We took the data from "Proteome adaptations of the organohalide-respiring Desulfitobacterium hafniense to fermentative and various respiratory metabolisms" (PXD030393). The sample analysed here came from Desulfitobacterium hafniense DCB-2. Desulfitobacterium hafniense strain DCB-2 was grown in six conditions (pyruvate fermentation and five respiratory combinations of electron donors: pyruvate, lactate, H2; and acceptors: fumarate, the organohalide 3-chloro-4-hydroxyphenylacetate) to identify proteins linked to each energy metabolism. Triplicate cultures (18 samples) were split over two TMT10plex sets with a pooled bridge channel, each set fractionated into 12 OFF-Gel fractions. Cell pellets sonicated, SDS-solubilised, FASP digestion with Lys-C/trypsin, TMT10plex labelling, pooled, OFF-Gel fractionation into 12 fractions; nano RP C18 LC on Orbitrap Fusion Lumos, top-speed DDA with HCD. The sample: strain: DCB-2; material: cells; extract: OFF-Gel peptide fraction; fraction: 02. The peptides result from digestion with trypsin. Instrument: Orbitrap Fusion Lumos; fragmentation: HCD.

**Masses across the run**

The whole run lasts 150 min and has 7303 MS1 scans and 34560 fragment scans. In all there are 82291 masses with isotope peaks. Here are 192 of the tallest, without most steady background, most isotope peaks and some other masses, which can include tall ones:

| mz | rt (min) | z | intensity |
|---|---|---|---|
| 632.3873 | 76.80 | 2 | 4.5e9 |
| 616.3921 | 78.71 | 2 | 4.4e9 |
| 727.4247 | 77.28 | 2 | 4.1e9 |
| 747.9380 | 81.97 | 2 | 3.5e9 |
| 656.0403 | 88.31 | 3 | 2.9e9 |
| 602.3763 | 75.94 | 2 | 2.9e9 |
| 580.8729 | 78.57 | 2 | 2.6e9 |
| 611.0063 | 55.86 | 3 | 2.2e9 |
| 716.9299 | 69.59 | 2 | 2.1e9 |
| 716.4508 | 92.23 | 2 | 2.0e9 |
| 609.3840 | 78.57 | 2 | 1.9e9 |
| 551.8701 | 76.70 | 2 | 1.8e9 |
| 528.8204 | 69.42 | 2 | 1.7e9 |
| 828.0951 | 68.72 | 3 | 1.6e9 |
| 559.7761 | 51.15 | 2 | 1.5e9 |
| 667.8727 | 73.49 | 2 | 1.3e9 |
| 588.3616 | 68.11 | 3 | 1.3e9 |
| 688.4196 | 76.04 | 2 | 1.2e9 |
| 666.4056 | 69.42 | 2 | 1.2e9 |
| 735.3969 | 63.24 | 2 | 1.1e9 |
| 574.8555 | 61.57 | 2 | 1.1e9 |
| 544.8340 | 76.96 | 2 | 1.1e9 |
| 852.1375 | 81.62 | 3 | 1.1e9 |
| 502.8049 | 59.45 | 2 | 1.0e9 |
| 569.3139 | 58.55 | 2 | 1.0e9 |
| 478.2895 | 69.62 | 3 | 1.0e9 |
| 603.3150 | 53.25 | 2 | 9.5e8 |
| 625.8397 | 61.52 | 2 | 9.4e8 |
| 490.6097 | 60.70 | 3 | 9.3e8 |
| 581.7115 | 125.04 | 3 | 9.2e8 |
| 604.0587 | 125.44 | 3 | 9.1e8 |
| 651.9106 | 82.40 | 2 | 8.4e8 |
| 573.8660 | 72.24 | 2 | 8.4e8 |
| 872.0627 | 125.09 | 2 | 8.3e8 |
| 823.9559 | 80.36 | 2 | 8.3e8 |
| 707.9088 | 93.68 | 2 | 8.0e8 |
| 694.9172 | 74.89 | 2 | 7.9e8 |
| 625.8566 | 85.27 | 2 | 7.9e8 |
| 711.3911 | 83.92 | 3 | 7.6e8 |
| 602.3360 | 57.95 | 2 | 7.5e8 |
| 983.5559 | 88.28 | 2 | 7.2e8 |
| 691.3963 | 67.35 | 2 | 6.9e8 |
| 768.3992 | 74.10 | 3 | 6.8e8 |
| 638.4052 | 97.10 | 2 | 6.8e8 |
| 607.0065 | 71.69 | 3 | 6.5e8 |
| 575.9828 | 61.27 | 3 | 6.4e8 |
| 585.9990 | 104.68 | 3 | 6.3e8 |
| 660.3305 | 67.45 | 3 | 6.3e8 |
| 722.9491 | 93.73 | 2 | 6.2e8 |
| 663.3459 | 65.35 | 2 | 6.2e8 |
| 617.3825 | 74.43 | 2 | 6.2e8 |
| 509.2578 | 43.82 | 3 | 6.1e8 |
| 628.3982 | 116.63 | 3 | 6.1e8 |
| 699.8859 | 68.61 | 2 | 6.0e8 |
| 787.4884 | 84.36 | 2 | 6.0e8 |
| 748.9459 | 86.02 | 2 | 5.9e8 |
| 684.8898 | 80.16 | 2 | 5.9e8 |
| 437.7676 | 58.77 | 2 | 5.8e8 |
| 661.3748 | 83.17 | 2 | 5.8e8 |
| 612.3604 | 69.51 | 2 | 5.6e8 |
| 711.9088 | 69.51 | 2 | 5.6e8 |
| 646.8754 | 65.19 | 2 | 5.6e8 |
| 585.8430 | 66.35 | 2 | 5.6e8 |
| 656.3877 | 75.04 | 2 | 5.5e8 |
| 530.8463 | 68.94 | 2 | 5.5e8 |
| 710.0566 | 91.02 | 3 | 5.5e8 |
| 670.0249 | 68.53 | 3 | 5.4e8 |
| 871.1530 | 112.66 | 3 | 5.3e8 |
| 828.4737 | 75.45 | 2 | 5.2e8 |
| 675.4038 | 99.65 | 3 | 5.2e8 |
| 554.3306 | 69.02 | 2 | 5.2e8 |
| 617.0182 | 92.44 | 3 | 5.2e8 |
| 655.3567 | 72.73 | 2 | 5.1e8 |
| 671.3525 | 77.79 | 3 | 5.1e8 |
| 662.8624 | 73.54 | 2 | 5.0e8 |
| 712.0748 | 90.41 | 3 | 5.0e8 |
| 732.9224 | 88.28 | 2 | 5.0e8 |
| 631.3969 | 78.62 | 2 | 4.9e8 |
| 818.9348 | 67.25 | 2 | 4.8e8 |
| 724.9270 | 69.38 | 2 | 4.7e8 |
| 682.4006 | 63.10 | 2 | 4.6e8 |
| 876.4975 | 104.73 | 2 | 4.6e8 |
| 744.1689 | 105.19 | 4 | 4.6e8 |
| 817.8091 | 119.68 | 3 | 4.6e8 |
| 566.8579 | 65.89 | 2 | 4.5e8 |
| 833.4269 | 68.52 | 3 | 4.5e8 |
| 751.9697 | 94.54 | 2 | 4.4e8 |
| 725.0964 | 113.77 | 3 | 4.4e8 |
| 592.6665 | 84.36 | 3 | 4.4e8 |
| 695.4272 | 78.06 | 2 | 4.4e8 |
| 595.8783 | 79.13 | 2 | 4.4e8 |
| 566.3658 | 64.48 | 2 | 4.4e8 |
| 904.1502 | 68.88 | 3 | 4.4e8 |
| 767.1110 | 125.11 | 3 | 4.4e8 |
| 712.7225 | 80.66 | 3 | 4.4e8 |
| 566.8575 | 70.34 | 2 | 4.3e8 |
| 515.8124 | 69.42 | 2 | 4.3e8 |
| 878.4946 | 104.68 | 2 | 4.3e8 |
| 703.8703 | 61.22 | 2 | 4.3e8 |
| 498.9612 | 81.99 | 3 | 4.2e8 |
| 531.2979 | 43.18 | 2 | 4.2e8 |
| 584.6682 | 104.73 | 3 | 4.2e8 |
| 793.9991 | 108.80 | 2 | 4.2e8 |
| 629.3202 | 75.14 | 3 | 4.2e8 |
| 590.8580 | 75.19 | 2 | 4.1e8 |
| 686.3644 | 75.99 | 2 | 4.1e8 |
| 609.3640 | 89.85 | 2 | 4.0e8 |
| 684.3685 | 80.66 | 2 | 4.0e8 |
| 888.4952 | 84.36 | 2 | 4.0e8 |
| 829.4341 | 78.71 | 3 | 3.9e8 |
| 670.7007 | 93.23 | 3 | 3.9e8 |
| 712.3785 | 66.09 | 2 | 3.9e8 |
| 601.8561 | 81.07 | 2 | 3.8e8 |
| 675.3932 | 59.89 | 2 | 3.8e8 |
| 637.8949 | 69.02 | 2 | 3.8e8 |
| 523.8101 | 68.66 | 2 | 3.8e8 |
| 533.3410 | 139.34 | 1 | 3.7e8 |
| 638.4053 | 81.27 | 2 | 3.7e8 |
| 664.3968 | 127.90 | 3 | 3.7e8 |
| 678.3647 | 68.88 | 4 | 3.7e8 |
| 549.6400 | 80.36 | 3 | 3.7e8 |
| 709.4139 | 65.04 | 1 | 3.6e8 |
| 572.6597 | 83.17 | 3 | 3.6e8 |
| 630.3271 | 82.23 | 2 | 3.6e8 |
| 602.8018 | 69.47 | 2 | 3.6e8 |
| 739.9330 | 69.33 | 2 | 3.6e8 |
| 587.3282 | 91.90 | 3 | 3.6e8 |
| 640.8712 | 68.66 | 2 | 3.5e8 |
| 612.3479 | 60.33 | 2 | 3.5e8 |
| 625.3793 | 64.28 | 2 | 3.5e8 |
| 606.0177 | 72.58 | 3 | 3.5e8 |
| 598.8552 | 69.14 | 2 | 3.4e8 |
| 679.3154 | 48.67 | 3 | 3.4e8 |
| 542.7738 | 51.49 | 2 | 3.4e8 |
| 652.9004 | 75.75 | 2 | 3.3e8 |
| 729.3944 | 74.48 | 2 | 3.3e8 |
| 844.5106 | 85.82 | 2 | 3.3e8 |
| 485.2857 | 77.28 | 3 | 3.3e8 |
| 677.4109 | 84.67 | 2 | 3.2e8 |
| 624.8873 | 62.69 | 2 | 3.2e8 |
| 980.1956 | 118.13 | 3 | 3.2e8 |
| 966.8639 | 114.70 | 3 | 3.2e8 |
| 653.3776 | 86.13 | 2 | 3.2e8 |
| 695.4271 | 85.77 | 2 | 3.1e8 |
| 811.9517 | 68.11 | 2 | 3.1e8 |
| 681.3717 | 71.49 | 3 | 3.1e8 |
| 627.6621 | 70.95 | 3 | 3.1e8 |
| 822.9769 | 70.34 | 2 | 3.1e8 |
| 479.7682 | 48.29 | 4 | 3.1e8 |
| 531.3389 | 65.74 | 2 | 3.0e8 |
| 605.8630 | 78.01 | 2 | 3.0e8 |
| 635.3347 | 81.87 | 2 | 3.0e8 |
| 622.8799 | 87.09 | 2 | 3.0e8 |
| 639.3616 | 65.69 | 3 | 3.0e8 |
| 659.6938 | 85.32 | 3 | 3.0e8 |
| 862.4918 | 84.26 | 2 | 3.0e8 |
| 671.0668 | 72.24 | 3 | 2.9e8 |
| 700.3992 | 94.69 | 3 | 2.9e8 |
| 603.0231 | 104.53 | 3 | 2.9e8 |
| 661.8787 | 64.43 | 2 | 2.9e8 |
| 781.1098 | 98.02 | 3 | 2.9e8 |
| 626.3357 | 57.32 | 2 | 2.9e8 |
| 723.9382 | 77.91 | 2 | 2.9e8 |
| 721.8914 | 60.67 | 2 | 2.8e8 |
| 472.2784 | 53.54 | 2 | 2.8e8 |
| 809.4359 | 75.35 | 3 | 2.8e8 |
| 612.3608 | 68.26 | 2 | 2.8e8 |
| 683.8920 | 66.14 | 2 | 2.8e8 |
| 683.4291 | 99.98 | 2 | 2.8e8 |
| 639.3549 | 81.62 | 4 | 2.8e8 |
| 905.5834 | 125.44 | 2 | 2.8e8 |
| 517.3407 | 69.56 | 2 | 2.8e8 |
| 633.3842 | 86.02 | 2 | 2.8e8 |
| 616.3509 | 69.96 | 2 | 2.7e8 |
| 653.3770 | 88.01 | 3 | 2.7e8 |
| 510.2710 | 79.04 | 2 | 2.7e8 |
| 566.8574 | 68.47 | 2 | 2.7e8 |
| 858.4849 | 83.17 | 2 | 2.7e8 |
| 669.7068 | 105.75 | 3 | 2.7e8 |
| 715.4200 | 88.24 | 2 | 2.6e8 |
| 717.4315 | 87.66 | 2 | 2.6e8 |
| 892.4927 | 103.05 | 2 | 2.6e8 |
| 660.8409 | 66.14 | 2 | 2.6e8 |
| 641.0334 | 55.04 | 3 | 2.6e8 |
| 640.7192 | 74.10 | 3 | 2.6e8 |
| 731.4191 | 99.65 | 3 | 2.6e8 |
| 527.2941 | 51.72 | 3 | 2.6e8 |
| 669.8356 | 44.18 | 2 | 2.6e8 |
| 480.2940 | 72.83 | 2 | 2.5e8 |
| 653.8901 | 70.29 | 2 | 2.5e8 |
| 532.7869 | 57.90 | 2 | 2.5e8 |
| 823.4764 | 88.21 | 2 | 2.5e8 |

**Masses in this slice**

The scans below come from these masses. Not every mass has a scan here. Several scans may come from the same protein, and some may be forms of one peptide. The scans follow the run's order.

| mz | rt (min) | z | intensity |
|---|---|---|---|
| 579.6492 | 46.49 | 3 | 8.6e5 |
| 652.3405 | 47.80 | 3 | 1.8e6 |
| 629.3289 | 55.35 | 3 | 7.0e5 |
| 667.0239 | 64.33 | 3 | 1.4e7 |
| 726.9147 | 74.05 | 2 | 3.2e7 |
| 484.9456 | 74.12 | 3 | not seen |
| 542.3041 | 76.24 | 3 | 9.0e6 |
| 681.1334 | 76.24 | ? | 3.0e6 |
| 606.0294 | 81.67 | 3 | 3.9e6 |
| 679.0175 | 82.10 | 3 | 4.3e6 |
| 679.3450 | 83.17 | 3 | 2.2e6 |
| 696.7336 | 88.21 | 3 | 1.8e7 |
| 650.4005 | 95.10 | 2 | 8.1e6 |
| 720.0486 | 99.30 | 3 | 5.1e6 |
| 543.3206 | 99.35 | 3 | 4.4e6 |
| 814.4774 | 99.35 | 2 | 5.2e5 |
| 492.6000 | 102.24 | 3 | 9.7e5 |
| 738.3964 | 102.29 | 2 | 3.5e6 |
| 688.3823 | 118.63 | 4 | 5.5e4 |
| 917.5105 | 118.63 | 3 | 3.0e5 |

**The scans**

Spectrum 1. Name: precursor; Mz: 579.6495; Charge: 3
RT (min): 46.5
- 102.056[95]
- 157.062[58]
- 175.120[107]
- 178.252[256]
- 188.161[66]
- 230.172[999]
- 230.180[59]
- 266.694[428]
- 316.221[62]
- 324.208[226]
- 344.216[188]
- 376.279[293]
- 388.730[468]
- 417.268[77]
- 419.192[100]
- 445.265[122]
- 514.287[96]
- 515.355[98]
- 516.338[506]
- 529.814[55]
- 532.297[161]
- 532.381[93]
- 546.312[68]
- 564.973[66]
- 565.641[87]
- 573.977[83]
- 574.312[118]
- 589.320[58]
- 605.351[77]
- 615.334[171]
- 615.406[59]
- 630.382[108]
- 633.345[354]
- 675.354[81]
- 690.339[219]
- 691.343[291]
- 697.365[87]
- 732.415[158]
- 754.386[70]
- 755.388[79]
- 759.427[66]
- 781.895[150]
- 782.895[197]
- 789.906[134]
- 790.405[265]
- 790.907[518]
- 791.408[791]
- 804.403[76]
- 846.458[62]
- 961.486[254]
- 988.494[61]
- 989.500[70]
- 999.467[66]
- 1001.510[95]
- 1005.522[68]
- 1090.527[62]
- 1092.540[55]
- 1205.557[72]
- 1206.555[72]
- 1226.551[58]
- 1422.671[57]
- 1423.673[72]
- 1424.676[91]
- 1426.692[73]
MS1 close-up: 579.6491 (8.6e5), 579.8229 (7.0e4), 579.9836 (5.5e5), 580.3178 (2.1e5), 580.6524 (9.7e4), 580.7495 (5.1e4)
Ranked matches:
1. [TMT6plex]-NTSTVNDEDRK[TMT6plex]: firm, 99%
Source protein: Flagellar hook-associated protein 3 (Dhaf_4194, B8FTV9)
Fragment assignments:
| m/z | ion |
|---|---|
| 230.172 | intact tag |
| 388.730 | y_4^2 |
| 266.694 | y_2^2 |
| 633.345 | b_4 |
| 376.279 | y_1 |
| 961.486 | b_7 |
| 324.208 | y_3^2 |
| 344.216 | b_1 |
| 615.334 | b_4-H2O |
| 532.297 | b_3 |
| 732.415 | b_5 |
| 445.265 | b_2 |
| 574.312 | prec-NH3^3+i |
| 630.382 | y_3-NH3 |
| 515.355 | y_2-NH3 |
| 514.287 | b_3-H2O |
| 102.056 | imm(E) |
| 532.381 | y_2 |
| 697.365 | y_10^2 |
| 573.977 | prec-NH3^3 |
| 417.268 | a_2 |
| 605.351 | a_4 |
| 1206.555 | b_9+i |
| 1205.557 | b_9 |
| 989.500 | y_6-NH3+i |
| 1005.522 | y_6 |
| 759.427 | y_4-NH3 |
| 1090.527 | b_8 |
| 846.458 | b_6 |
| 316.221 | a_1 |
| 988.494 | y_6-NH3 |

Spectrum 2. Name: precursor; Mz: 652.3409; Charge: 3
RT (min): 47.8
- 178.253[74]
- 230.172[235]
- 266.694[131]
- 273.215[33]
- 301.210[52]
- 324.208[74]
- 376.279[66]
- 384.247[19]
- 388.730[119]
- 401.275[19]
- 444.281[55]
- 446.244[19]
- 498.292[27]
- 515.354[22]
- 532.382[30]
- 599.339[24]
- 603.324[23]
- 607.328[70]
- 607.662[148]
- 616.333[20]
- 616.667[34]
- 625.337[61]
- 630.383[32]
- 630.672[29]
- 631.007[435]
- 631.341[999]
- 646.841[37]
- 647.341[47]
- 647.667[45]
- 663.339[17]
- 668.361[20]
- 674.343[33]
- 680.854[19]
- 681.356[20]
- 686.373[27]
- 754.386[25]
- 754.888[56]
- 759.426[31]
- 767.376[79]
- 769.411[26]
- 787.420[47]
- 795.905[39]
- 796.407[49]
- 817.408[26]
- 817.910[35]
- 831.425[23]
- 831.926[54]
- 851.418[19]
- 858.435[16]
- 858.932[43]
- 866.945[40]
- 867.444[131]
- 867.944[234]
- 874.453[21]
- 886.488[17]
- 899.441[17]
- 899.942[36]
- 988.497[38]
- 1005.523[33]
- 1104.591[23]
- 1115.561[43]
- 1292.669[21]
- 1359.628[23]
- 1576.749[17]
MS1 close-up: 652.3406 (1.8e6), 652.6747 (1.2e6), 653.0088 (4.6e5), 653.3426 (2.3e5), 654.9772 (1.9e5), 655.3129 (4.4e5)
Against scan 1, the neutral mass is about 218.07 Da heavier. The peaks in common include that scan's y_1, y_2, y_2^2, y_3^2, y_4^2 and y_6. Moved by the same mass: that scan's b_2 to 663.339 (b_4 here), b_4 to 851.418 (b_6 here).
Ranked matches:
1. [TMT6plex]-AM[Oxidation]NTSTVNDEDRK[TMT6plex]: firm, 99%
Source protein: Flagellar hook-associated protein 3 (Dhaf_4194, B8FTV9)
Fragment assignments:
| m/z | ion |
|---|---|
| 631.007 | prec-CH4SO^3 |
| 230.172 | intact tag |
| 266.694 | y_2^2 |
| 388.730 | y_4^2 |
| 324.208 | y_3^2 |
| 376.279 | y_1 |
| 301.210 | b_1 |
| 647.341 | y_9^2+i |
| 787.420 | b_6-CH4SO |
| 1115.561 | b_9-CH4SO |
| 988.497 | y_6-NH3 |
| 646.841 | y_9^2 |
| 273.215 | a_1 |
| 1005.523 | y_6 |
| 630.383 | y_3-NH3 |
| 759.426 | y_4-NH3 |
| 532.382 | y_2 |
| 498.292 | b_3-CH4SO |
| 686.373 | b_5-CH4SO |
| 754.386 | y_11^2 |
| 599.339 | b_4-CH4SO |
| 603.324 | y_8^2 |
| 1359.628 | b_11-CH4SO |
| 1104.591 | y_7 |
| 515.354 | y_2-NH3 |
| 874.453 | y_5-NH3 |
| 1292.669 | y_9 |
| 384.247 | b_2-CH4SO |
| 851.418 | b_6 |
| 446.244 | y_5^2 |
| 886.488 | b_7-CH4SO |
| 663.339 | b_4 |

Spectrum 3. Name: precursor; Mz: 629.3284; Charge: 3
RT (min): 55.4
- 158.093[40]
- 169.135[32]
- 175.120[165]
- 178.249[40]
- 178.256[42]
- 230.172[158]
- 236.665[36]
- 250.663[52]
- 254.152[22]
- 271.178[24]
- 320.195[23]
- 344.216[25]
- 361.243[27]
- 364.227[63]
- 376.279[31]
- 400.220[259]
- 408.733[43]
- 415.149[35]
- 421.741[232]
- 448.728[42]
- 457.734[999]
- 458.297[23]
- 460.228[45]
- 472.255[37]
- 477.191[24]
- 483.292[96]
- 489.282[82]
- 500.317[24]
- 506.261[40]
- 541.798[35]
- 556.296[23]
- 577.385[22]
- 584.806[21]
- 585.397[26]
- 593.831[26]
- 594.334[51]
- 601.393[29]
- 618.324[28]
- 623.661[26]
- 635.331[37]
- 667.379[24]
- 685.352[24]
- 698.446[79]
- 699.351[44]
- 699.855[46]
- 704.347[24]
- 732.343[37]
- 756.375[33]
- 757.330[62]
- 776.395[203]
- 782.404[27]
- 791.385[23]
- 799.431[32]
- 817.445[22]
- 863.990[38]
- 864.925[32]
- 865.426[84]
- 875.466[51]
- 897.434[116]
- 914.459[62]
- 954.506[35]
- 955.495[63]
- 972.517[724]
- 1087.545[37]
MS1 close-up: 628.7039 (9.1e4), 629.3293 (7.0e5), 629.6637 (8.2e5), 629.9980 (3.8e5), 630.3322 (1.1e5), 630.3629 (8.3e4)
Ranked matches:
1. [TMT6plex]-NRPSDDPVGTENSLR: firm, 99%
Source protein: Flagellar hook-associated protein 3 (Dhaf_4194, B8FTV9)
Fragment assignments:
| m/z | ion |
|---|---|
| 457.734 | b_6^2 |
| 972.517 | y_9 |
| 400.220 | b_5^2 |
| 776.395 | y_7 |
| 175.120 | y_1 |
| 230.172 | intact tag |
| 897.434 | b_6-NH3 |
| 483.292 | b_2-NH3 |
| 489.282 | y_4 |
| 955.495 | y_9-NH3 |
| 914.459 | b_6 |
| 250.663 | b_2^2 |
| 875.466 | y_8 |
| 699.855 | b_11^2+i |
| 699.351 | b_11^2 |
| 448.728 | b_6-H2O^2 |
| 158.093 | y_1-NH3 |
| 506.261 | b_7^2 |
| 1087.545 | y_10 |
| 472.255 | y_4-NH3 |
| 415.149 | internal PSDD |
| 954.506 | y_9-H2O |
| 756.375 | b_12^2 |
| 799.431 | b_5 |
| 618.324 | y_5 |
| 782.404 | b_5-NH3 |
| 344.216 | b_1 |
| 271.178 | y_2-NH3 |
| 500.317 | b_2 |
| 667.379 | b_4-NH3 |
| 254.152 | internal PVG |

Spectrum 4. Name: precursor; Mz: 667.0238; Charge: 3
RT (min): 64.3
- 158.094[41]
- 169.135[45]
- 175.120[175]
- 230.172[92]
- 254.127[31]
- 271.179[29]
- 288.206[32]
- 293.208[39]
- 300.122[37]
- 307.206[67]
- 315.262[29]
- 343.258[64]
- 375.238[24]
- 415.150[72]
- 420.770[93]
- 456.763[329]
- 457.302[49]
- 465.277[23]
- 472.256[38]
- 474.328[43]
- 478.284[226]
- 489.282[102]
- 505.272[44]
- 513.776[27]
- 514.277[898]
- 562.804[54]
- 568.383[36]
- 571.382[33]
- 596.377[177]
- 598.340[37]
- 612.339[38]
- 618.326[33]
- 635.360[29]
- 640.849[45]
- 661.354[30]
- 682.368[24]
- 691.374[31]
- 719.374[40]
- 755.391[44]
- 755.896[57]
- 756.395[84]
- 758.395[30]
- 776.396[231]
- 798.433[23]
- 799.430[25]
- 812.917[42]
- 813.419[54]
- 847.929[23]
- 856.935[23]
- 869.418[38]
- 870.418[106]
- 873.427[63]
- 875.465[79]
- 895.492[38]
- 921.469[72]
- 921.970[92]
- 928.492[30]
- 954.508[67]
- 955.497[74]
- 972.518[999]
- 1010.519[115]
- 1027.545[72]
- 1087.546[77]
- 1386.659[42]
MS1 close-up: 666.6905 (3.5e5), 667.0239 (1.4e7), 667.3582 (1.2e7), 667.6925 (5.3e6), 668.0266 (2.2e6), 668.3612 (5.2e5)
Against scan 3, the neutral mass is about 113.09 Da heavier. The peaks in common include scan 3's y_1, y_4, y_5, y_7, y_8, y_9 and y_10. Shifted by that mass, divided by the ion's charge: scan 3's b_1 to 457.302 (b_2 here), b_2^2 to 307.206 (b_3^2 here), b_5^2 to 456.763 (b_6^2 here), b_6 to 1027.545 (b_7 here), b_6^2 to 514.277 (b_7^2 here).
Ranked matches:
1. [TMT6plex]-INRPSDDPVGTENSLR: firm, 99%
Source protein: Flagellar hook-associated protein 3 (Dhaf_4194, B8FTV9)
Fragment assignments:
| m/z | ion |
|---|---|
| 972.518 | y_9 |
| 514.277 | b_7^2 |
| 456.763 | b_6^2 |
| 776.396 | y_7 |
| 596.377 | b_3-NH3 |
| 175.120 | y_1 |
| 1010.519 | b_7-NH3 |
| 489.282 | y_4 |
| 230.172 | intact tag |
| 756.395 | b_12^2+i |
| 875.465 | y_8 |
| 1087.546 | y_10 |
| 955.497 | y_9-NH3 |
| 415.150 | internal PSDD |
| 1027.545 | b_7 |
| 954.508 | y_9-H2O |
| 307.206 | b_3^2 |
| 343.258 | b_1 |
| 755.896 | b_12^2 |
| 562.804 | b_8^2 |
| 813.419 | b_13^2+i |
| 457.302 | b_2 |
| 640.849 | b_10^2 |
| 505.272 | b_7-H2O^2 |
| 812.917 | b_13^2 |
| 1386.659 | y_13 |
| 158.094 | y_1-NH3 |
| 719.374 | y_6 |
| 472.256 | y_4-NH3 |
| 612.339 | b_9^2 |
| 895.492 | b_6-NH3 |
| 300.122 | internal PSD |
| 618.326 | y_5 |
| 288.206 | y_2 |
| 691.374 | b_11^2 |
| 661.354 | prec-NH3^3 |
| 271.179 | y_2-NH3 |
| 315.262 | a_1 |
| 682.368 | b_11-H2O^2 |
| 375.238 | y_3 |

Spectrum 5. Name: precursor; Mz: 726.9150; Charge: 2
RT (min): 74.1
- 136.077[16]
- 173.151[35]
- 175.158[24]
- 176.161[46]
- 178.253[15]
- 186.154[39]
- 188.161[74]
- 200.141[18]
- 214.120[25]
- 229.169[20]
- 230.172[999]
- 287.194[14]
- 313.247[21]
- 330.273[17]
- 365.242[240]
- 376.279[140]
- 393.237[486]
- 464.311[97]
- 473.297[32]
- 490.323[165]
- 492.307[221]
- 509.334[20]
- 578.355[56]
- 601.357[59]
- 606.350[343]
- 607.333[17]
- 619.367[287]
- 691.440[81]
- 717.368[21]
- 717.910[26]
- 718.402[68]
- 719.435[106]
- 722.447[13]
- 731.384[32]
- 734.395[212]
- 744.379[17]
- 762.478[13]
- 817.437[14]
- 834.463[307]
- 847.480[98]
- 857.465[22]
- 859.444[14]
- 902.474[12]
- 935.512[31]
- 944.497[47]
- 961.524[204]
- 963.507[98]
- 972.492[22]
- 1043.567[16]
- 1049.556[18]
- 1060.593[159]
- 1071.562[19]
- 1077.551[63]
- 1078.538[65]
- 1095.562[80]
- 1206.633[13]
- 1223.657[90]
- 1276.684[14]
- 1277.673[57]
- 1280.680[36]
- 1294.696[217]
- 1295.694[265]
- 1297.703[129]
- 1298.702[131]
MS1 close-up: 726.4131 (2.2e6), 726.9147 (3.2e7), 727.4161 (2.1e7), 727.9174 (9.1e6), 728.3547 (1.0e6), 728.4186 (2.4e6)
Ranked matches:
1. [TMT6plex]-GISEDQAFK[TMT6plex]: good, 90%
Source protein: Uncharacterized protein (Dhaf_1120, B8FZV6)
Fragment assignments:
| m/z | ion |
|---|---|
| 230.172 | intact tag |
| 376.279 | y_1 |
| 718.402 | prec-NH3^2 |
| 1077.551 | b_8 |
| 731.384 | b_5 |
| 717.910 | prec-H2O^2 |
| 1049.556 | a_8 |
| 859.444 | b_6 |
| 287.194 | b_1 |
| 722.447 | y_4 |

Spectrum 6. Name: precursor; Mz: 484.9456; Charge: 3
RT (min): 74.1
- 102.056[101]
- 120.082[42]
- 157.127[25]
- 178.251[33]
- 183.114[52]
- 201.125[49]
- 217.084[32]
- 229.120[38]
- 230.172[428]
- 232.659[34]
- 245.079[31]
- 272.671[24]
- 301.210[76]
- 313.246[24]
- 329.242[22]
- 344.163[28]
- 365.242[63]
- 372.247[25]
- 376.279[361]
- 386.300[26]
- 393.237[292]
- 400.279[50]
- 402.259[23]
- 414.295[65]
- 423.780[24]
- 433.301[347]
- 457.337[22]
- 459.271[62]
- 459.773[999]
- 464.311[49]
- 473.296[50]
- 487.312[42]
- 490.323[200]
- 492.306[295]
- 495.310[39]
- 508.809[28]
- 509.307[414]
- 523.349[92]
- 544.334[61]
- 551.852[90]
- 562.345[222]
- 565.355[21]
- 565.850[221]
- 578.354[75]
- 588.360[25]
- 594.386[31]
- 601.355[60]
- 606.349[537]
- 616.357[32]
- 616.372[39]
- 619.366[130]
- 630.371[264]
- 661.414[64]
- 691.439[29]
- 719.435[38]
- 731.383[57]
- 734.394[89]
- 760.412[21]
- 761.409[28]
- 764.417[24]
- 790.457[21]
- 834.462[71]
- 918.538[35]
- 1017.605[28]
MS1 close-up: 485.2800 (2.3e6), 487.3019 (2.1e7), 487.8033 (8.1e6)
Ranked matches:
1. [TMT6plex]-GISEDQAFK[TMT6plex]: good, 90%
Source protein: Uncharacterized protein (Dhaf_1120, B8FZV6)
Fragment assignments:
| m/z | ion |
|---|---|
| 230.172 | intact tag |
| 376.279 | y_1 |
| 102.056 | imm(E) |
| 523.349 | y_2 |
| 731.383 | b_5 |
| 400.279 | b_2 |
| 487.312 | b_3 |
| 120.082 | imm(F) |
| 616.357 | b_4 |
| 594.386 | y_3 |
| 588.360 | a_4 |

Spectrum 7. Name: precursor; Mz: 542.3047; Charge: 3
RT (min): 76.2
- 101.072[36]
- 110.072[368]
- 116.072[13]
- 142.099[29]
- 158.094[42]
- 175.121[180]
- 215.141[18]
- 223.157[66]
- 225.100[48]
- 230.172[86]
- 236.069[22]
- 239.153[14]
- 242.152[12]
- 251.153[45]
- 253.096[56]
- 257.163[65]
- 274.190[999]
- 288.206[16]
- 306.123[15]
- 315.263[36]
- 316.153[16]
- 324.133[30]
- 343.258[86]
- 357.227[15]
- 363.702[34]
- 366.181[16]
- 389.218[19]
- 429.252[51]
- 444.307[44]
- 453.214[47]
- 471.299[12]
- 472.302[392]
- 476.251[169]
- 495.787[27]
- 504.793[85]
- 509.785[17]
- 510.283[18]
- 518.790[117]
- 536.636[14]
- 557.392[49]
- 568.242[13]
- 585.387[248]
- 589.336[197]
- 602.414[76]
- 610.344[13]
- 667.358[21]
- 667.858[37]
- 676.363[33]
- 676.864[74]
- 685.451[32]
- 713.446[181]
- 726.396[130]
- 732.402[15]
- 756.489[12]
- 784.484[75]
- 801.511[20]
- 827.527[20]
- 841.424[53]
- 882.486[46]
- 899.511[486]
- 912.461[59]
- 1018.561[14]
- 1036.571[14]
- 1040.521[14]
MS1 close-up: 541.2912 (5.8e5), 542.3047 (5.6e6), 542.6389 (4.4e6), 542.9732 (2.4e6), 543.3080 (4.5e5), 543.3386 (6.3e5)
Ranked matches:
1. [TMT6plex]-LELQADHISDVR: firm, 99%
Source protein: Flagellar hook-associated protein 3 (Dhaf_4194, B8FTV9)
Fragment assignments:
| m/z | ion |
|---|---|
| 274.190 | y_2 |
| 899.511 | b_6 |
| 472.302 | b_2 |
| 110.072 | imm(H) |
| 585.387 | b_3 |
| 589.336 | y_5 |
| 713.446 | b_4 |
| 175.121 | y_1 |
| 476.251 | y_4 |
| 726.396 | y_6 |
| 518.790 | b_7^2 |
| 230.172 | intact tag |
| 343.258 | b_1 |
| 784.484 | b_5 |
| 223.157 | internal HI-CO |
| 257.163 | y_2-NH3 |
| 912.461 | y_8 |
| 253.096 | internal DH |
| 841.424 | y_7 |
| 557.392 | a_3 |
| 225.100 | internal DH-CO |
| 453.214 | internal DHIS |
| 882.486 | b_6-NH3 |
| 251.153 | internal HI |
| 444.307 | a_2 |
| 158.094 | y_1-NH3 |
| 101.072 | imm(Q) |
| 315.263 | a_1 |
| 363.702 | y_6^2 |
| 676.363 | b_10^2 |
| 685.451 | a_4 |
| 324.133 | internal ADH |
| 667.358 | b_10-H2O^2 |
| 389.218 | y_3 |
| 510.283 | b_7-H2O^2+i |
| 509.785 | b_7-H2O^2 |
| 316.153 | internal ISD |
| 366.181 | internal DHI |
| 1018.561 | b_7-H2O |
| 1036.571 | b_7 |
| 1040.521 | y_9 |
| 242.152 | internal LQ |
| 756.489 | a_5 |

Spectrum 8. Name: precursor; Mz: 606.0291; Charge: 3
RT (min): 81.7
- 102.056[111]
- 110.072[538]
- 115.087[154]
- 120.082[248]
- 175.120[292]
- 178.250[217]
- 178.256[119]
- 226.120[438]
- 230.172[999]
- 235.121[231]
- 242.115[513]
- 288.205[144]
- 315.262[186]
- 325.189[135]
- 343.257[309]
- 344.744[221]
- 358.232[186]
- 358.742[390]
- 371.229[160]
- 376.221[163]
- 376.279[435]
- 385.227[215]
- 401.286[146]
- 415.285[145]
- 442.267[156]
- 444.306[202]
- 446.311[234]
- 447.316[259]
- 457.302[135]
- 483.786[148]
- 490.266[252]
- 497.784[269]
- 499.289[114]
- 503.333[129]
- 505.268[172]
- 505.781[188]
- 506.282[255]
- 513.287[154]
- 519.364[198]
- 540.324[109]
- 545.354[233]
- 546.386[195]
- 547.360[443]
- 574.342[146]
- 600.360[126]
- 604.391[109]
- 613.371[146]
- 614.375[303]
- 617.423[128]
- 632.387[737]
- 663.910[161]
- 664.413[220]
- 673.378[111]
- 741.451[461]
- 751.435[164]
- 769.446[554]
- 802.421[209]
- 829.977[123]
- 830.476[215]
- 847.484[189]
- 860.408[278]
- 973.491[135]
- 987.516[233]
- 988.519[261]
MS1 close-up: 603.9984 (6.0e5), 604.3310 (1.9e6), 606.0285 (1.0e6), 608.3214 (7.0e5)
Ranked matches:
1. [TMT6plex]-K[TMT6plex]ELPTLADVSER: good, 90%
Source protein: ATP-dependent RNA helicase CshA (Dhaf_3118, B8G080)
Fragment assignments:
| m/z | ion |
|---|---|
| 230.172 | intact tag |
| 358.742 | b_2^2 |
| 175.120 | y_1 |
| 988.519 | y_9+i |
| 490.266 | y_4 |
| 987.516 | y_9 |
| 664.413 | b_8^2+i |
| 663.910 | b_8^2 |
| 415.285 | b_3^2 |
| 102.056 | imm(E) |

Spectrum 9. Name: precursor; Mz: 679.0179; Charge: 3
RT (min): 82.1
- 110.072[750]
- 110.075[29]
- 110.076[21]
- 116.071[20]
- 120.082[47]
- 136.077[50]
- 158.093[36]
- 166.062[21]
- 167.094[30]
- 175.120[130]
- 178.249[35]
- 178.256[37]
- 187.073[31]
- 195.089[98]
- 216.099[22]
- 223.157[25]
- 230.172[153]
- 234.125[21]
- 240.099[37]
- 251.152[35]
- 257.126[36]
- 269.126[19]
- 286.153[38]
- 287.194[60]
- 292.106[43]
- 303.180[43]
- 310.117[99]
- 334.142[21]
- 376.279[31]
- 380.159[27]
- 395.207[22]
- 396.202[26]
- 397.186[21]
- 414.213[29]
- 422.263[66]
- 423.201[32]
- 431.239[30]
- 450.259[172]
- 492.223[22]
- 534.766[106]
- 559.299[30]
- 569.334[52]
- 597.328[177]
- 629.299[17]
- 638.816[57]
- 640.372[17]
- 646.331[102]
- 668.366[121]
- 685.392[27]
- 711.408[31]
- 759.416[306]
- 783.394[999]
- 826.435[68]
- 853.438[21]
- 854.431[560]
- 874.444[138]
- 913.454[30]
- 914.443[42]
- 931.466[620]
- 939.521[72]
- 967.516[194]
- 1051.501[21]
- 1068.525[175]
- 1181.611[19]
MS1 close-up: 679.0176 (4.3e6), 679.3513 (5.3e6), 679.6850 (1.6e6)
Ranked matches:
1. [TMT6plex]-GYFADALHGDLSQQQR: firm, 99%
Source protein: ATP-dependent RNA helicase CshA (Dhaf_3118, B8G080)
Fragment assignments:
| m/z | ion |
|---|---|
| 783.394 | b_5 |
| 110.072 | imm(H) |
| 931.466 | y_8 |
| 854.431 | b_6 |
| 759.416 | y_6 |
| 967.516 | b_7 |
| 597.328 | b_3 |
| 1068.525 | y_9 |
| 450.259 | b_2 |
| 230.172 | intact tag |
| 874.444 | y_7 |
| 175.120 | y_1 |
| 668.366 | b_4 |
| 534.766 | y_9^2 |
| 646.331 | y_5 |
| 310.117 | internal HGD |
| 195.089 | internal HG |
| 939.521 | a_7 |
| 826.435 | a_6 |
| 422.263 | a_2 |
| 287.194 | b_1 |
| 638.816 | b_10^2 |
| 569.334 | a_3 |
| 136.077 | imm(Y) |
| 120.082 | imm(F) |
| 303.180 | y_2 |
| 914.443 | y_8-NH3 |
| 286.153 | y_2-NH3 |
| 257.126 | internal QQ |
| 158.093 | y_1-NH3 |
| 251.152 | internal LH |
| 423.201 | internal LHGD |
| 187.073 | internal AD |
| 913.454 | y_8-H2O |
| 167.094 | internal HG-CO |
| 431.239 | y_3 |
| 559.299 | y_4 |
| 414.213 | y_3-NH3 |
| 223.157 | internal LH-CO |
| 216.099 | internal SQ |
| 334.142 | internal FAD |
| 1051.501 | y_9-NH3 |
| 1181.611 | y_10 |
| 640.372 | a_4 |
| 629.299 | y_5-NH3 |

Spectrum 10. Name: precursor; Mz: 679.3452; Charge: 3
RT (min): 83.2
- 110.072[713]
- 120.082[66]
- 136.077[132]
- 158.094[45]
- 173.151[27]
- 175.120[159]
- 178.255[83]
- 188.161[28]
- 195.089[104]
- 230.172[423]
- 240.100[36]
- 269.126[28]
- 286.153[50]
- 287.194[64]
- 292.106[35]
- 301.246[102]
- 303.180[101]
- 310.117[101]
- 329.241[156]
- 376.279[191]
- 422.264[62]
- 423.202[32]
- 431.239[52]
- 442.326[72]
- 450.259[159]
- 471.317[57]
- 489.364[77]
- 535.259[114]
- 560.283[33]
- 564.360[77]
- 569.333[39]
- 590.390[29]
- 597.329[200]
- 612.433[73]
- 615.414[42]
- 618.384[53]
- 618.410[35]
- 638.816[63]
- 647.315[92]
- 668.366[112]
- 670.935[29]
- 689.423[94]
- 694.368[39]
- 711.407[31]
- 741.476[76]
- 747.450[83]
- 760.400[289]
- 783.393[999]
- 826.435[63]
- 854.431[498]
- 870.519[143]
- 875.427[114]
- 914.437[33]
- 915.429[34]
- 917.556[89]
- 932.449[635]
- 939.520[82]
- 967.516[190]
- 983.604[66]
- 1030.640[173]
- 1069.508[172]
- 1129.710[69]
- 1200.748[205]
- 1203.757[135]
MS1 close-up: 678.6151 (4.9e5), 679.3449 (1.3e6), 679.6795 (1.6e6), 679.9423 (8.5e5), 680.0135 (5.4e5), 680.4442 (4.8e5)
Relative to scan 9, this peptide measures about 0.98 Da heavier. The peaks in common include that scan's b_4, b_5, b_6, b_7, b_10^2, y_1, y_2 and y_3. Moved by the same mass: scan 9's y_4 to 560.283, y_5 to 647.315, y_6 to 760.400, y_7 to 875.427, y_8 to 932.449.
Ranked matches:
1. [TMT6plex]-GYFADALHGDLSQ[Deamidated]QQR: good, 90%
2. [TMT6plex]-GYFADALHGDLSQQ[Deamidated]QR: speculative, 10%
Source protein: ATP-dependent RNA helicase CshA (Dhaf_3118, B8G080)
Fragment assignments for the first candidate:
| m/z | ion |
|---|---|
| 783.393 | b_5 |
| 110.072 | imm(H) |
| 932.449 | y_8 |
| 854.431 | b_6 |
| 230.172 | intact tag |
| 760.400 | y_6 |
| 597.329 | b_3 |
| 967.516 | b_7 |
| 1069.508 | y_9 |
| 450.259 | b_2 |
| 175.120 | y_1 |
| 136.077 | imm(Y) |
| 875.427 | y_7 |
| 535.259 | y_9^2 |
| 668.366 | b_4 |
| 195.089 | internal HG |
| 310.117 | internal HGD |
| 303.180 | y_2 |
| 647.315 | y_5 |
| 939.520 | a_7 |
| 120.082 | imm(F) |
| 287.194 | b_1 |
| 638.816 | b_10^2 |
| 826.435 | a_6 |
| 422.264 | a_2 |
| 431.239 | y_3 |
| 286.153 | y_2-NH3 |
| 158.094 | y_1-NH3 |
| 569.333 | a_3 |
| 915.429 | y_8-NH3 |
| 914.437 | y_8-H2O |
| 560.283 | y_4 |
| 423.202 | internal LHGD |

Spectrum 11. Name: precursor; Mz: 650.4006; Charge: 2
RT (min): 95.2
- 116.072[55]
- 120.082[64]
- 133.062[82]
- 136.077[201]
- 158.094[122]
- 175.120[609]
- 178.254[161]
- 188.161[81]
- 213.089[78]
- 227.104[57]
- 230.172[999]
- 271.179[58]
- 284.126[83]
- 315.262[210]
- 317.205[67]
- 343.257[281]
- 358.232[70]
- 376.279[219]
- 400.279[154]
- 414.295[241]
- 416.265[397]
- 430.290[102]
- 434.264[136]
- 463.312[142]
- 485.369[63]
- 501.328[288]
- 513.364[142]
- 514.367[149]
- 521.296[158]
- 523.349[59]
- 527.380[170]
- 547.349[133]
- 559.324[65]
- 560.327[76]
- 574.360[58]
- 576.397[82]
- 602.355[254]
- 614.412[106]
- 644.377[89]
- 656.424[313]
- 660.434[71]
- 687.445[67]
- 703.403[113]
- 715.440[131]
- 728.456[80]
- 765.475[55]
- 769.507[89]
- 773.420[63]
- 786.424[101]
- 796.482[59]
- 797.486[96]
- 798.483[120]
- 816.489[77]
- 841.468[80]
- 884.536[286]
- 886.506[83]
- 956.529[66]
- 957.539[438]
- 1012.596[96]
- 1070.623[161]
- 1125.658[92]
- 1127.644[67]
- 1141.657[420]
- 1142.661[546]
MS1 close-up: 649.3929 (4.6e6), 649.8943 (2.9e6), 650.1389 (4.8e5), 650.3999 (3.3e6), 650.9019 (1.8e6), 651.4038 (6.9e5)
Ranked matches:
1. [TMT6plex]-IAIEIDQIR: firm, 99%
Source protein: Flagellar hook-associated protein 3 (Dhaf_4194, B8FTV9)
Fragment assignments:
| m/z | ion |
|---|---|
| 230.172 | intact tag |
| 175.120 | y_1 |
| 957.539 | y_8 |
| 416.265 | y_3 |
| 656.424 | b_4 |
| 884.536 | b_6 |
| 343.257 | b_1 |
| 414.295 | b_2 |
| 315.262 | a_1 |
| 527.380 | b_3 |
| 158.094 | y_1-NH3 |
| 1012.596 | b_7 |
| 769.507 | b_5 |
| 644.377 | y_5 |
| 886.506 | y_7 |
| 773.420 | y_6 |
| 271.179 | y_2-NH3 |

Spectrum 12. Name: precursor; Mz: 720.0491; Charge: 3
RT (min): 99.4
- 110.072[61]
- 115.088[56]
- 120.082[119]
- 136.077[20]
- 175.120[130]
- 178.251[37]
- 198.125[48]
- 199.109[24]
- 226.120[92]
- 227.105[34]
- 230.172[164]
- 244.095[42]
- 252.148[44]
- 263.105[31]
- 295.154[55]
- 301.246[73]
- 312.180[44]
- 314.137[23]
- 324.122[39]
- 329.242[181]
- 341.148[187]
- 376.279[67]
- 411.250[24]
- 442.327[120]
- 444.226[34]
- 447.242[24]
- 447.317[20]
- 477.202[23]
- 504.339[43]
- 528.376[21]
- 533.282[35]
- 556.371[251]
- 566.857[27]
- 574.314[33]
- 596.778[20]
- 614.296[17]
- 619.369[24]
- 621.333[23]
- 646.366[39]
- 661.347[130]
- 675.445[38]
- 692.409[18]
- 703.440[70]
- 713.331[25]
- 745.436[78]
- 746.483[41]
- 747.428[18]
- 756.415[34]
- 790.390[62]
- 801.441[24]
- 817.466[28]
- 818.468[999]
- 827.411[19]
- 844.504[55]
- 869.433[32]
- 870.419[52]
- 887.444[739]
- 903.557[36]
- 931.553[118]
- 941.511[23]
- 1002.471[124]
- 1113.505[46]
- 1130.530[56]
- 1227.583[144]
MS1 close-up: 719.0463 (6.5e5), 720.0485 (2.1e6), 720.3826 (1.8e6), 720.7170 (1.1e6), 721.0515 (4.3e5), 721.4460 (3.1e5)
Ranked matches:
1. [TMT6plex]-VINFDIPQDPESYVHR: firm, 99%
Source protein: ATP-dependent RNA helicase CshA (Dhaf_3118, B8G080)
Fragment assignments:
| m/z | ion |
|---|---|
| 818.468 | b_5 |
| 887.444 | y_7 |
| 556.371 | b_3 |
| 341.148 | internal PQD |
| 329.242 | b_1 |
| 230.172 | intact tag |
| 1227.583 | y_10 |
| 175.120 | y_1 |
| 661.347 | y_5 |
| 1002.471 | y_8 |
| 442.327 | b_2 |
| 120.082 | imm(F) |
| 931.553 | b_6 |
| 226.120 | internal PQ |
| 301.246 | a_1 |
| 703.440 | b_4 |
| 790.390 | y_6 |
| 110.072 | imm(H) |
| 1130.530 | y_9 |
| 295.154 | y_2-NH3 |
| 870.419 | y_7-NH3 |
| 198.125 | internal PQ-CO |
| 1113.505 | y_9-NH3 |
| 312.180 | y_2 |
| 244.095 | internal QD |
| 675.445 | a_4 |
| 903.557 | a_6 |
| 227.105 | internal PE |
| 444.226 | y_7^2 |
| 574.314 | y_4 |
| 869.433 | y_7-H2O |
| 263.105 | internal FD |
| 713.331 | internal PESYVH |
| 801.441 | b_5-NH3 |
| 199.109 | internal PE-CO |
| 411.250 | y_3 |
| 477.202 | internal PESY |
| 314.137 | internal PES |
| 528.376 | a_3 |
| 136.077 | imm(Y) |
| 614.296 | y_10^2 |

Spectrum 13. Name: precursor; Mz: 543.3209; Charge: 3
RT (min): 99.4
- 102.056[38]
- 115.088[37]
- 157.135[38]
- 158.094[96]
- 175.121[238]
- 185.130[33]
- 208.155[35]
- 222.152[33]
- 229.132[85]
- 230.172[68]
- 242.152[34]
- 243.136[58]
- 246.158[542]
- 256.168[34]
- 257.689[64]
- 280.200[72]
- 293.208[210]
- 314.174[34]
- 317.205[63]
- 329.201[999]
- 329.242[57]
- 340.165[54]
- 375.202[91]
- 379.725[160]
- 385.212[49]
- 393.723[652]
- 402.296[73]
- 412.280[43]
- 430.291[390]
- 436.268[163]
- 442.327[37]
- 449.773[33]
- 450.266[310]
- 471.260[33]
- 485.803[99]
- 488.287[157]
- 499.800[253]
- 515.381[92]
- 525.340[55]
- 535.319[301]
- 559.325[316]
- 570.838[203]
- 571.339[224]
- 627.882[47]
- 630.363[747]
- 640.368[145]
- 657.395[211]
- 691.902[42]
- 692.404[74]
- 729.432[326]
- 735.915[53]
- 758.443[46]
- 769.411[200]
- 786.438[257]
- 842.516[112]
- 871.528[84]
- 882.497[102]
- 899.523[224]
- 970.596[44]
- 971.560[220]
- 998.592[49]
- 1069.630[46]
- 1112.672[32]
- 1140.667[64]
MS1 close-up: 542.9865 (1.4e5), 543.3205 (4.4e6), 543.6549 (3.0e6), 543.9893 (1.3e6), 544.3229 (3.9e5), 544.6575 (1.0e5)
Ranked matches:
1. [TMT6plex]-RGVDELVAALEAR: firm, 99%
Source protein: ATP-dependent RNA helicase CshA (Dhaf_3118, B8G080)
Fragment assignments:
| m/z | ion |
|---|---|
| 329.201 | b_4^2 |
| 630.363 | y_6 |
| 393.723 | b_5^2 |
| 246.158 | y_2 |
| 729.432 | y_7 |
| 559.325 | y_5 |
| 450.266 | b_6^2 |
| 535.319 | b_8^2 |
| 786.438 | b_5 |
| 499.800 | b_7^2 |
| 175.121 | y_1 |
| 899.523 | b_6 |
| 571.339 | b_9^2+i |
| 971.560 | y_9 |
| 657.395 | b_4 |
| 570.838 | b_9^2 |
| 769.411 | b_5-NH3 |
| 488.287 | y_4 |
| 640.368 | b_4-NH3 |
| 842.516 | y_8 |
| 882.497 | b_6-NH3 |
| 158.094 | y_1-NH3 |
| 375.202 | y_3 |
| 229.132 | y_2-NH3 |
| 871.528 | a_6 |
| 230.172 | intact tag |
| 1140.667 | b_9 |
| 243.136 | internal EL |
| 525.340 | b_3-NH3 |
| 998.592 | b_7 |
| 385.212 | b_5-NH3^2 |
| 1069.630 | b_8 |
| 758.443 | a_5 |
| 970.596 | a_7 |
| 691.902 | b_11^2 |
| 102.056 | imm(E) |
| 157.135 | internal AL-CO |
| 256.168 | internal AAL |
| 314.174 | internal ALE |
| 242.152 | internal VAA |
| 185.130 | internal AL |
| 222.152 | b_2^2 |
| 471.260 | y_4-NH3 |
| 1112.672 | a_9 |

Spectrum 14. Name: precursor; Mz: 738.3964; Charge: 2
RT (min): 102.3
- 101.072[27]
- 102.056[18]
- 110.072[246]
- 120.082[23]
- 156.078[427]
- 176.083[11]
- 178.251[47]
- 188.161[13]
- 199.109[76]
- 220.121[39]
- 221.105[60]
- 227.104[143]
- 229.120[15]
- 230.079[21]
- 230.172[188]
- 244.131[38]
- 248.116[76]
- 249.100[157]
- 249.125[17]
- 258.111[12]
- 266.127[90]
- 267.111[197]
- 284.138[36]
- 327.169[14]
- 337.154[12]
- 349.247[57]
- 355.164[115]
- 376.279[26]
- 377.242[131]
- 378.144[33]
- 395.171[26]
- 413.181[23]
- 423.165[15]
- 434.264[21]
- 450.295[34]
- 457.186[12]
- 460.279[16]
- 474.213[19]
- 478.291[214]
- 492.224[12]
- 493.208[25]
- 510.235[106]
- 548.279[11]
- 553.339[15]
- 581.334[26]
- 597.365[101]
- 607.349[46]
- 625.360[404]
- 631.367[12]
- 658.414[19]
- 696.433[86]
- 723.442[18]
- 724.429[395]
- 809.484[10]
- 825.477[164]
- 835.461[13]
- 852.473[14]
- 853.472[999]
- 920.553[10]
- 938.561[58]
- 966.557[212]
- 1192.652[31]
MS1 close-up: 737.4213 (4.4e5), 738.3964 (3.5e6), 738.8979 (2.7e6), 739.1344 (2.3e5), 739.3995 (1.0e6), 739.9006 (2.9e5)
Ranked matches:
1. [TMT6plex]-FTFVEIPEQH: firm, 99%
Source protein: ATP-dependent RNA helicase CshA (Dhaf_3118, B8G080)
Fragment assignments:
| m/z | ion |
|---|---|
| 853.472 | b_5 |
| 156.078 | y_1 |
| 625.360 | b_3 |
| 724.429 | b_4 |
| 110.072 | imm(H) |
| 478.291 | b_2 |
| 966.557 | b_6 |
| 267.111 | y_2-NH3 |
| 230.172 | intact tag |
| 825.477 | a_5 |
| 227.104 | internal PE |
| 377.242 | b_1 |
| 355.164 | internal PEQ |
| 510.235 | y_4 |
| 597.365 | a_3 |
| 266.127 | y_2-H2O |
| 696.433 | a_4 |
| 199.109 | internal PE-CO |
| 938.561 | a_6 |
| 349.247 | a_1 |
| 607.349 | b_3-H2O |
| 284.138 | y_2 |
| 450.295 | a_2 |
| 1192.652 | b_8 |
| 101.072 | imm(Q) |
| 395.171 | y_3-H2O |
| 493.208 | y_4-NH3 |
| 120.082 | imm(F) |
| 413.181 | y_3 |
| 102.056 | imm(E) |
| 249.125 | internal TF |
| 460.279 | b_2-H2O |
| 229.120 | internal VE |
| 835.461 | b_5-H2O |
| 492.224 | y_4-H2O |
| 337.154 | internal PEQ-H2O |
| 258.111 | internal EQ |

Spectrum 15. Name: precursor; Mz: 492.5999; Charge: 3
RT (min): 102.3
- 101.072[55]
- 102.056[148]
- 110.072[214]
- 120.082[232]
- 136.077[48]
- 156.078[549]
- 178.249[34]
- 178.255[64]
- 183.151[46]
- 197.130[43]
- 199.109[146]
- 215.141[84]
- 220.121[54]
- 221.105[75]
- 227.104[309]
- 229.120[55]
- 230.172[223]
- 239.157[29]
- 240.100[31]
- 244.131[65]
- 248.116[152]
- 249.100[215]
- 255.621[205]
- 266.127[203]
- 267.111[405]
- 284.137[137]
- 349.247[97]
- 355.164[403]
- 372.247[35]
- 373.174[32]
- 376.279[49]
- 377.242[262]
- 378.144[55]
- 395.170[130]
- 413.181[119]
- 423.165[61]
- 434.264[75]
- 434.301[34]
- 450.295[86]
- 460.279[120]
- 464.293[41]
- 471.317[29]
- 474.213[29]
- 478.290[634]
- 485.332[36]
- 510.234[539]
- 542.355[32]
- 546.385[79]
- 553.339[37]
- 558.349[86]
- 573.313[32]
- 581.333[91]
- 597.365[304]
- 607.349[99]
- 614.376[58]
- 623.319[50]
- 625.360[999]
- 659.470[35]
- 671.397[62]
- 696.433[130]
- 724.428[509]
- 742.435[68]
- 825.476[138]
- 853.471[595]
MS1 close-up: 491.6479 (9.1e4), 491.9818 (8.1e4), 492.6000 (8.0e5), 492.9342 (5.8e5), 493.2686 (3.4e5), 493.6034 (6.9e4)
The same neutral mass as scan 14, at another charge and at about the same time. The peaks in common include scan 14's b_2, b_3, b_4, b_5, y_1, y_2, y_3 and y_4.
Ranked matches:
1. [TMT6plex]-FTFVEIPEQH: firm, 99%
Source protein: ATP-dependent RNA helicase CshA (Dhaf_3118, B8G080)
Fragment assignments:
| m/z | ion |
|---|---|
| 625.360 | b_3 |
| 478.290 | b_2 |
| 853.471 | b_5 |
| 156.078 | y_1 |
| 510.234 | y_4 |
| 724.428 | b_4 |
| 267.111 | y_2-NH3 |
| 355.164 | internal PEQ |
| 227.104 | internal PE |
| 597.365 | a_3 |
| 377.242 | b_1 |
| 120.082 | imm(F) |
| 230.172 | intact tag |
| 110.072 | imm(H) |
| 255.621 | y_4^2 |
| 266.127 | y_2-H2O |
| 102.056 | imm(E) |
| 199.109 | internal PE-CO |
| 825.476 | a_5 |
| 284.137 | y_2 |
| 395.170 | y_3-H2O |
| 696.433 | a_4 |
| 460.279 | b_2-H2O |
| 413.181 | y_3 |
| 607.349 | b_3-H2O |
| 349.247 | a_1 |
| 450.295 | a_2 |
| 101.072 | imm(Q) |
| 229.120 | internal VE |
| 623.319 | y_5 |

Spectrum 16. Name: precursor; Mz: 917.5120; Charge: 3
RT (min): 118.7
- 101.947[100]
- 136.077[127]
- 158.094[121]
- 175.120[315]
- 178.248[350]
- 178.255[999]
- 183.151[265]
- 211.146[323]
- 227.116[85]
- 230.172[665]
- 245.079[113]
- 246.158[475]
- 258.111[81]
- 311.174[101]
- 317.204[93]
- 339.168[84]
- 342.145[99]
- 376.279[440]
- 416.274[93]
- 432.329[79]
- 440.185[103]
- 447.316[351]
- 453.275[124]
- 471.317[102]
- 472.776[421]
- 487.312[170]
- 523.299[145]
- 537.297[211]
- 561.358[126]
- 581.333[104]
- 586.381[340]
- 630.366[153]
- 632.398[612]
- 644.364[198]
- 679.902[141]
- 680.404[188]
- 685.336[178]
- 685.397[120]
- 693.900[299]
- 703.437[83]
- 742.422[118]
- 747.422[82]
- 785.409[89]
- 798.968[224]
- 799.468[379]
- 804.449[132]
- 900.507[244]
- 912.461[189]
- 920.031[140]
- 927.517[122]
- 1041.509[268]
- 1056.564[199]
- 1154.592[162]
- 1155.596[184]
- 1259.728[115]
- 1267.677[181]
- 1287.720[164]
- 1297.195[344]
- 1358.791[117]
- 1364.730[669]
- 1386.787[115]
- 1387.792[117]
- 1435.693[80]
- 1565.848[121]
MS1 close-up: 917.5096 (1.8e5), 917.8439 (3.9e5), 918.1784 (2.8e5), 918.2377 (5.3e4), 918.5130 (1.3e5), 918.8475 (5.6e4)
Ranked matches:
1. [TMT6plex]-SVAVSRDELTVPLIEQVFYEAR: firm, 99%
Source protein: ATP-dependent RNA helicase CshA (Dhaf_3118, B8G080)
Fragment assignments:
| m/z | ion |
|---|---|
| 1364.730 | y_11 |
| 230.172 | intact tag |
| 246.158 | y_2 |
| 472.776 | b_7^2 |
| 799.468 | b_13^2+i |
| 586.381 | b_4 |
| 211.146 | internal PL |
| 175.120 | y_1 |
| 693.900 | b_11^2 |
| 1041.509 | y_8 |
| 183.151 | internal PL-CO |
| 798.968 | b_13^2 |
| 537.297 | b_8^2 |
| 1056.564 | b_8-NH3 |
| 644.364 | b_10^2 |
| 912.461 | y_7 |
| 680.404 | internal PLIEQV |
| 1155.596 | y_9+i |
| 1267.677 | y_10 |
| 685.336 | y_5 |
| 487.312 | b_3 |
| 1287.720 | b_10 |
| 1154.592 | y_9 |
| 920.031 | b_15^2 |
| 136.077 | imm(Y) |
| 453.275 | internal PLIE |
| 927.517 | b_7-NH3 |
| 158.094 | y_1-NH3 |
| 742.422 | b_12^2 |
| 1387.792 | b_11+i |
| 1358.791 | a_11 |
| 1386.787 | b_11 |
| 1259.728 | a_10 |
| 245.079 | internal DE |
| 581.333 | internal PLIEQ |
| 440.185 | internal FYE |
| 317.204 | b_1 |
| 416.274 | b_2 |
| 258.111 | internal EQ |

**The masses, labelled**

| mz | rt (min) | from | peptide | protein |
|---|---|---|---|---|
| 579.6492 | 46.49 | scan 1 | [TMT6plex]-NTSTVNDEDRK[TMT6plex] | Flagellar hook-associated protein 3 (B8FTV9) |
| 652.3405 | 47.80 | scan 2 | [TMT6plex]-AM[Oxidation]NTSTVNDEDRK[TMT6plex] | Flagellar hook-associated protein 3 (B8FTV9) |
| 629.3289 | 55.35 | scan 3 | [TMT6plex]-NRPSDDPVGTENSLR | Flagellar hook-associated protein 3 (B8FTV9) |
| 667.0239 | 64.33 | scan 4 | [TMT6plex]-INRPSDDPVGTENSLR | Flagellar hook-associated protein 3 (B8FTV9) |
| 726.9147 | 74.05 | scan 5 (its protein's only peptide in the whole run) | [TMT6plex]-GISEDQAFK[TMT6plex] | Uncharacterized protein (B8FZV6) (rests on one peptide) |
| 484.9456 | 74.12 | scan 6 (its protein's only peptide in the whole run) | [TMT6plex]-GISEDQAFK[TMT6plex] | Uncharacterized protein (B8FZV6) (rests on one peptide) |
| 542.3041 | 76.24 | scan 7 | [TMT6plex]-LELQADHISDVR | Flagellar hook-associated protein 3 (B8FTV9) |
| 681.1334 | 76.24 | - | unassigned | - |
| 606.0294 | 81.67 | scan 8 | [TMT6plex]-K[TMT6plex]ELPTLADVSER | ATP-dependent RNA helicase CshA (B8G080) |
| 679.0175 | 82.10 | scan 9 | [TMT6plex]-GYFADALHGDLSQQQR | ATP-dependent RNA helicase CshA (B8G080) |
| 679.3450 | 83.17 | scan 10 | [TMT6plex]-GYFADALHGDLSQ[Deamidated]QQR (site uncertain) | ATP-dependent RNA helicase CshA (B8G080) |
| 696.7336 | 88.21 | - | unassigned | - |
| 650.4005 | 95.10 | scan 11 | [TMT6plex]-IAIEIDQIR | Flagellar hook-associated protein 3 (B8FTV9) |
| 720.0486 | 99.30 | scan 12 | [TMT6plex]-VINFDIPQDPESYVHR | ATP-dependent RNA helicase CshA (B8G080) |
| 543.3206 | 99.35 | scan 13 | [TMT6plex]-RGVDELVAALEAR | ATP-dependent RNA helicase CshA (B8G080) |
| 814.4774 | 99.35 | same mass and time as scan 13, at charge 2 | [TMT6plex]-RGVDELVAALEAR | ATP-dependent RNA helicase CshA (B8G080) |
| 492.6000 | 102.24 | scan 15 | [TMT6plex]-FTFVEIPEQH | ATP-dependent RNA helicase CshA (B8G080) |
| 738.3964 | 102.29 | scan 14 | [TMT6plex]-FTFVEIPEQH | ATP-dependent RNA helicase CshA (B8G080) |
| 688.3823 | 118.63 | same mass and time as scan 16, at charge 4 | [TMT6plex]-SVAVSRDELTVPLIEQVFYEAR | ATP-dependent RNA helicase CshA (B8G080) |
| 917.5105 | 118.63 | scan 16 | [TMT6plex]-SVAVSRDELTVPLIEQVFYEAR | ATP-dependent RNA helicase CshA (B8G080) |

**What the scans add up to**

- Scans 1, 2, 3, 4, 7 and 11: 6 peptides of Flagellar hook-associated protein 3 (Dhaf_4194, B8FTV9). These scans cover residues 36-51, 97-109, 111-119 and 246-257 of its 327 residues.
- Scans 8, 9, 10, 12, 13, 14, 15 and 16: 6 peptides of ATP-dependent RNA helicase CshA (Dhaf_3118, B8G080). These scans cover residues 208-229, 257-285, 318-333, 372-383 and 495-504 of its 530 residues.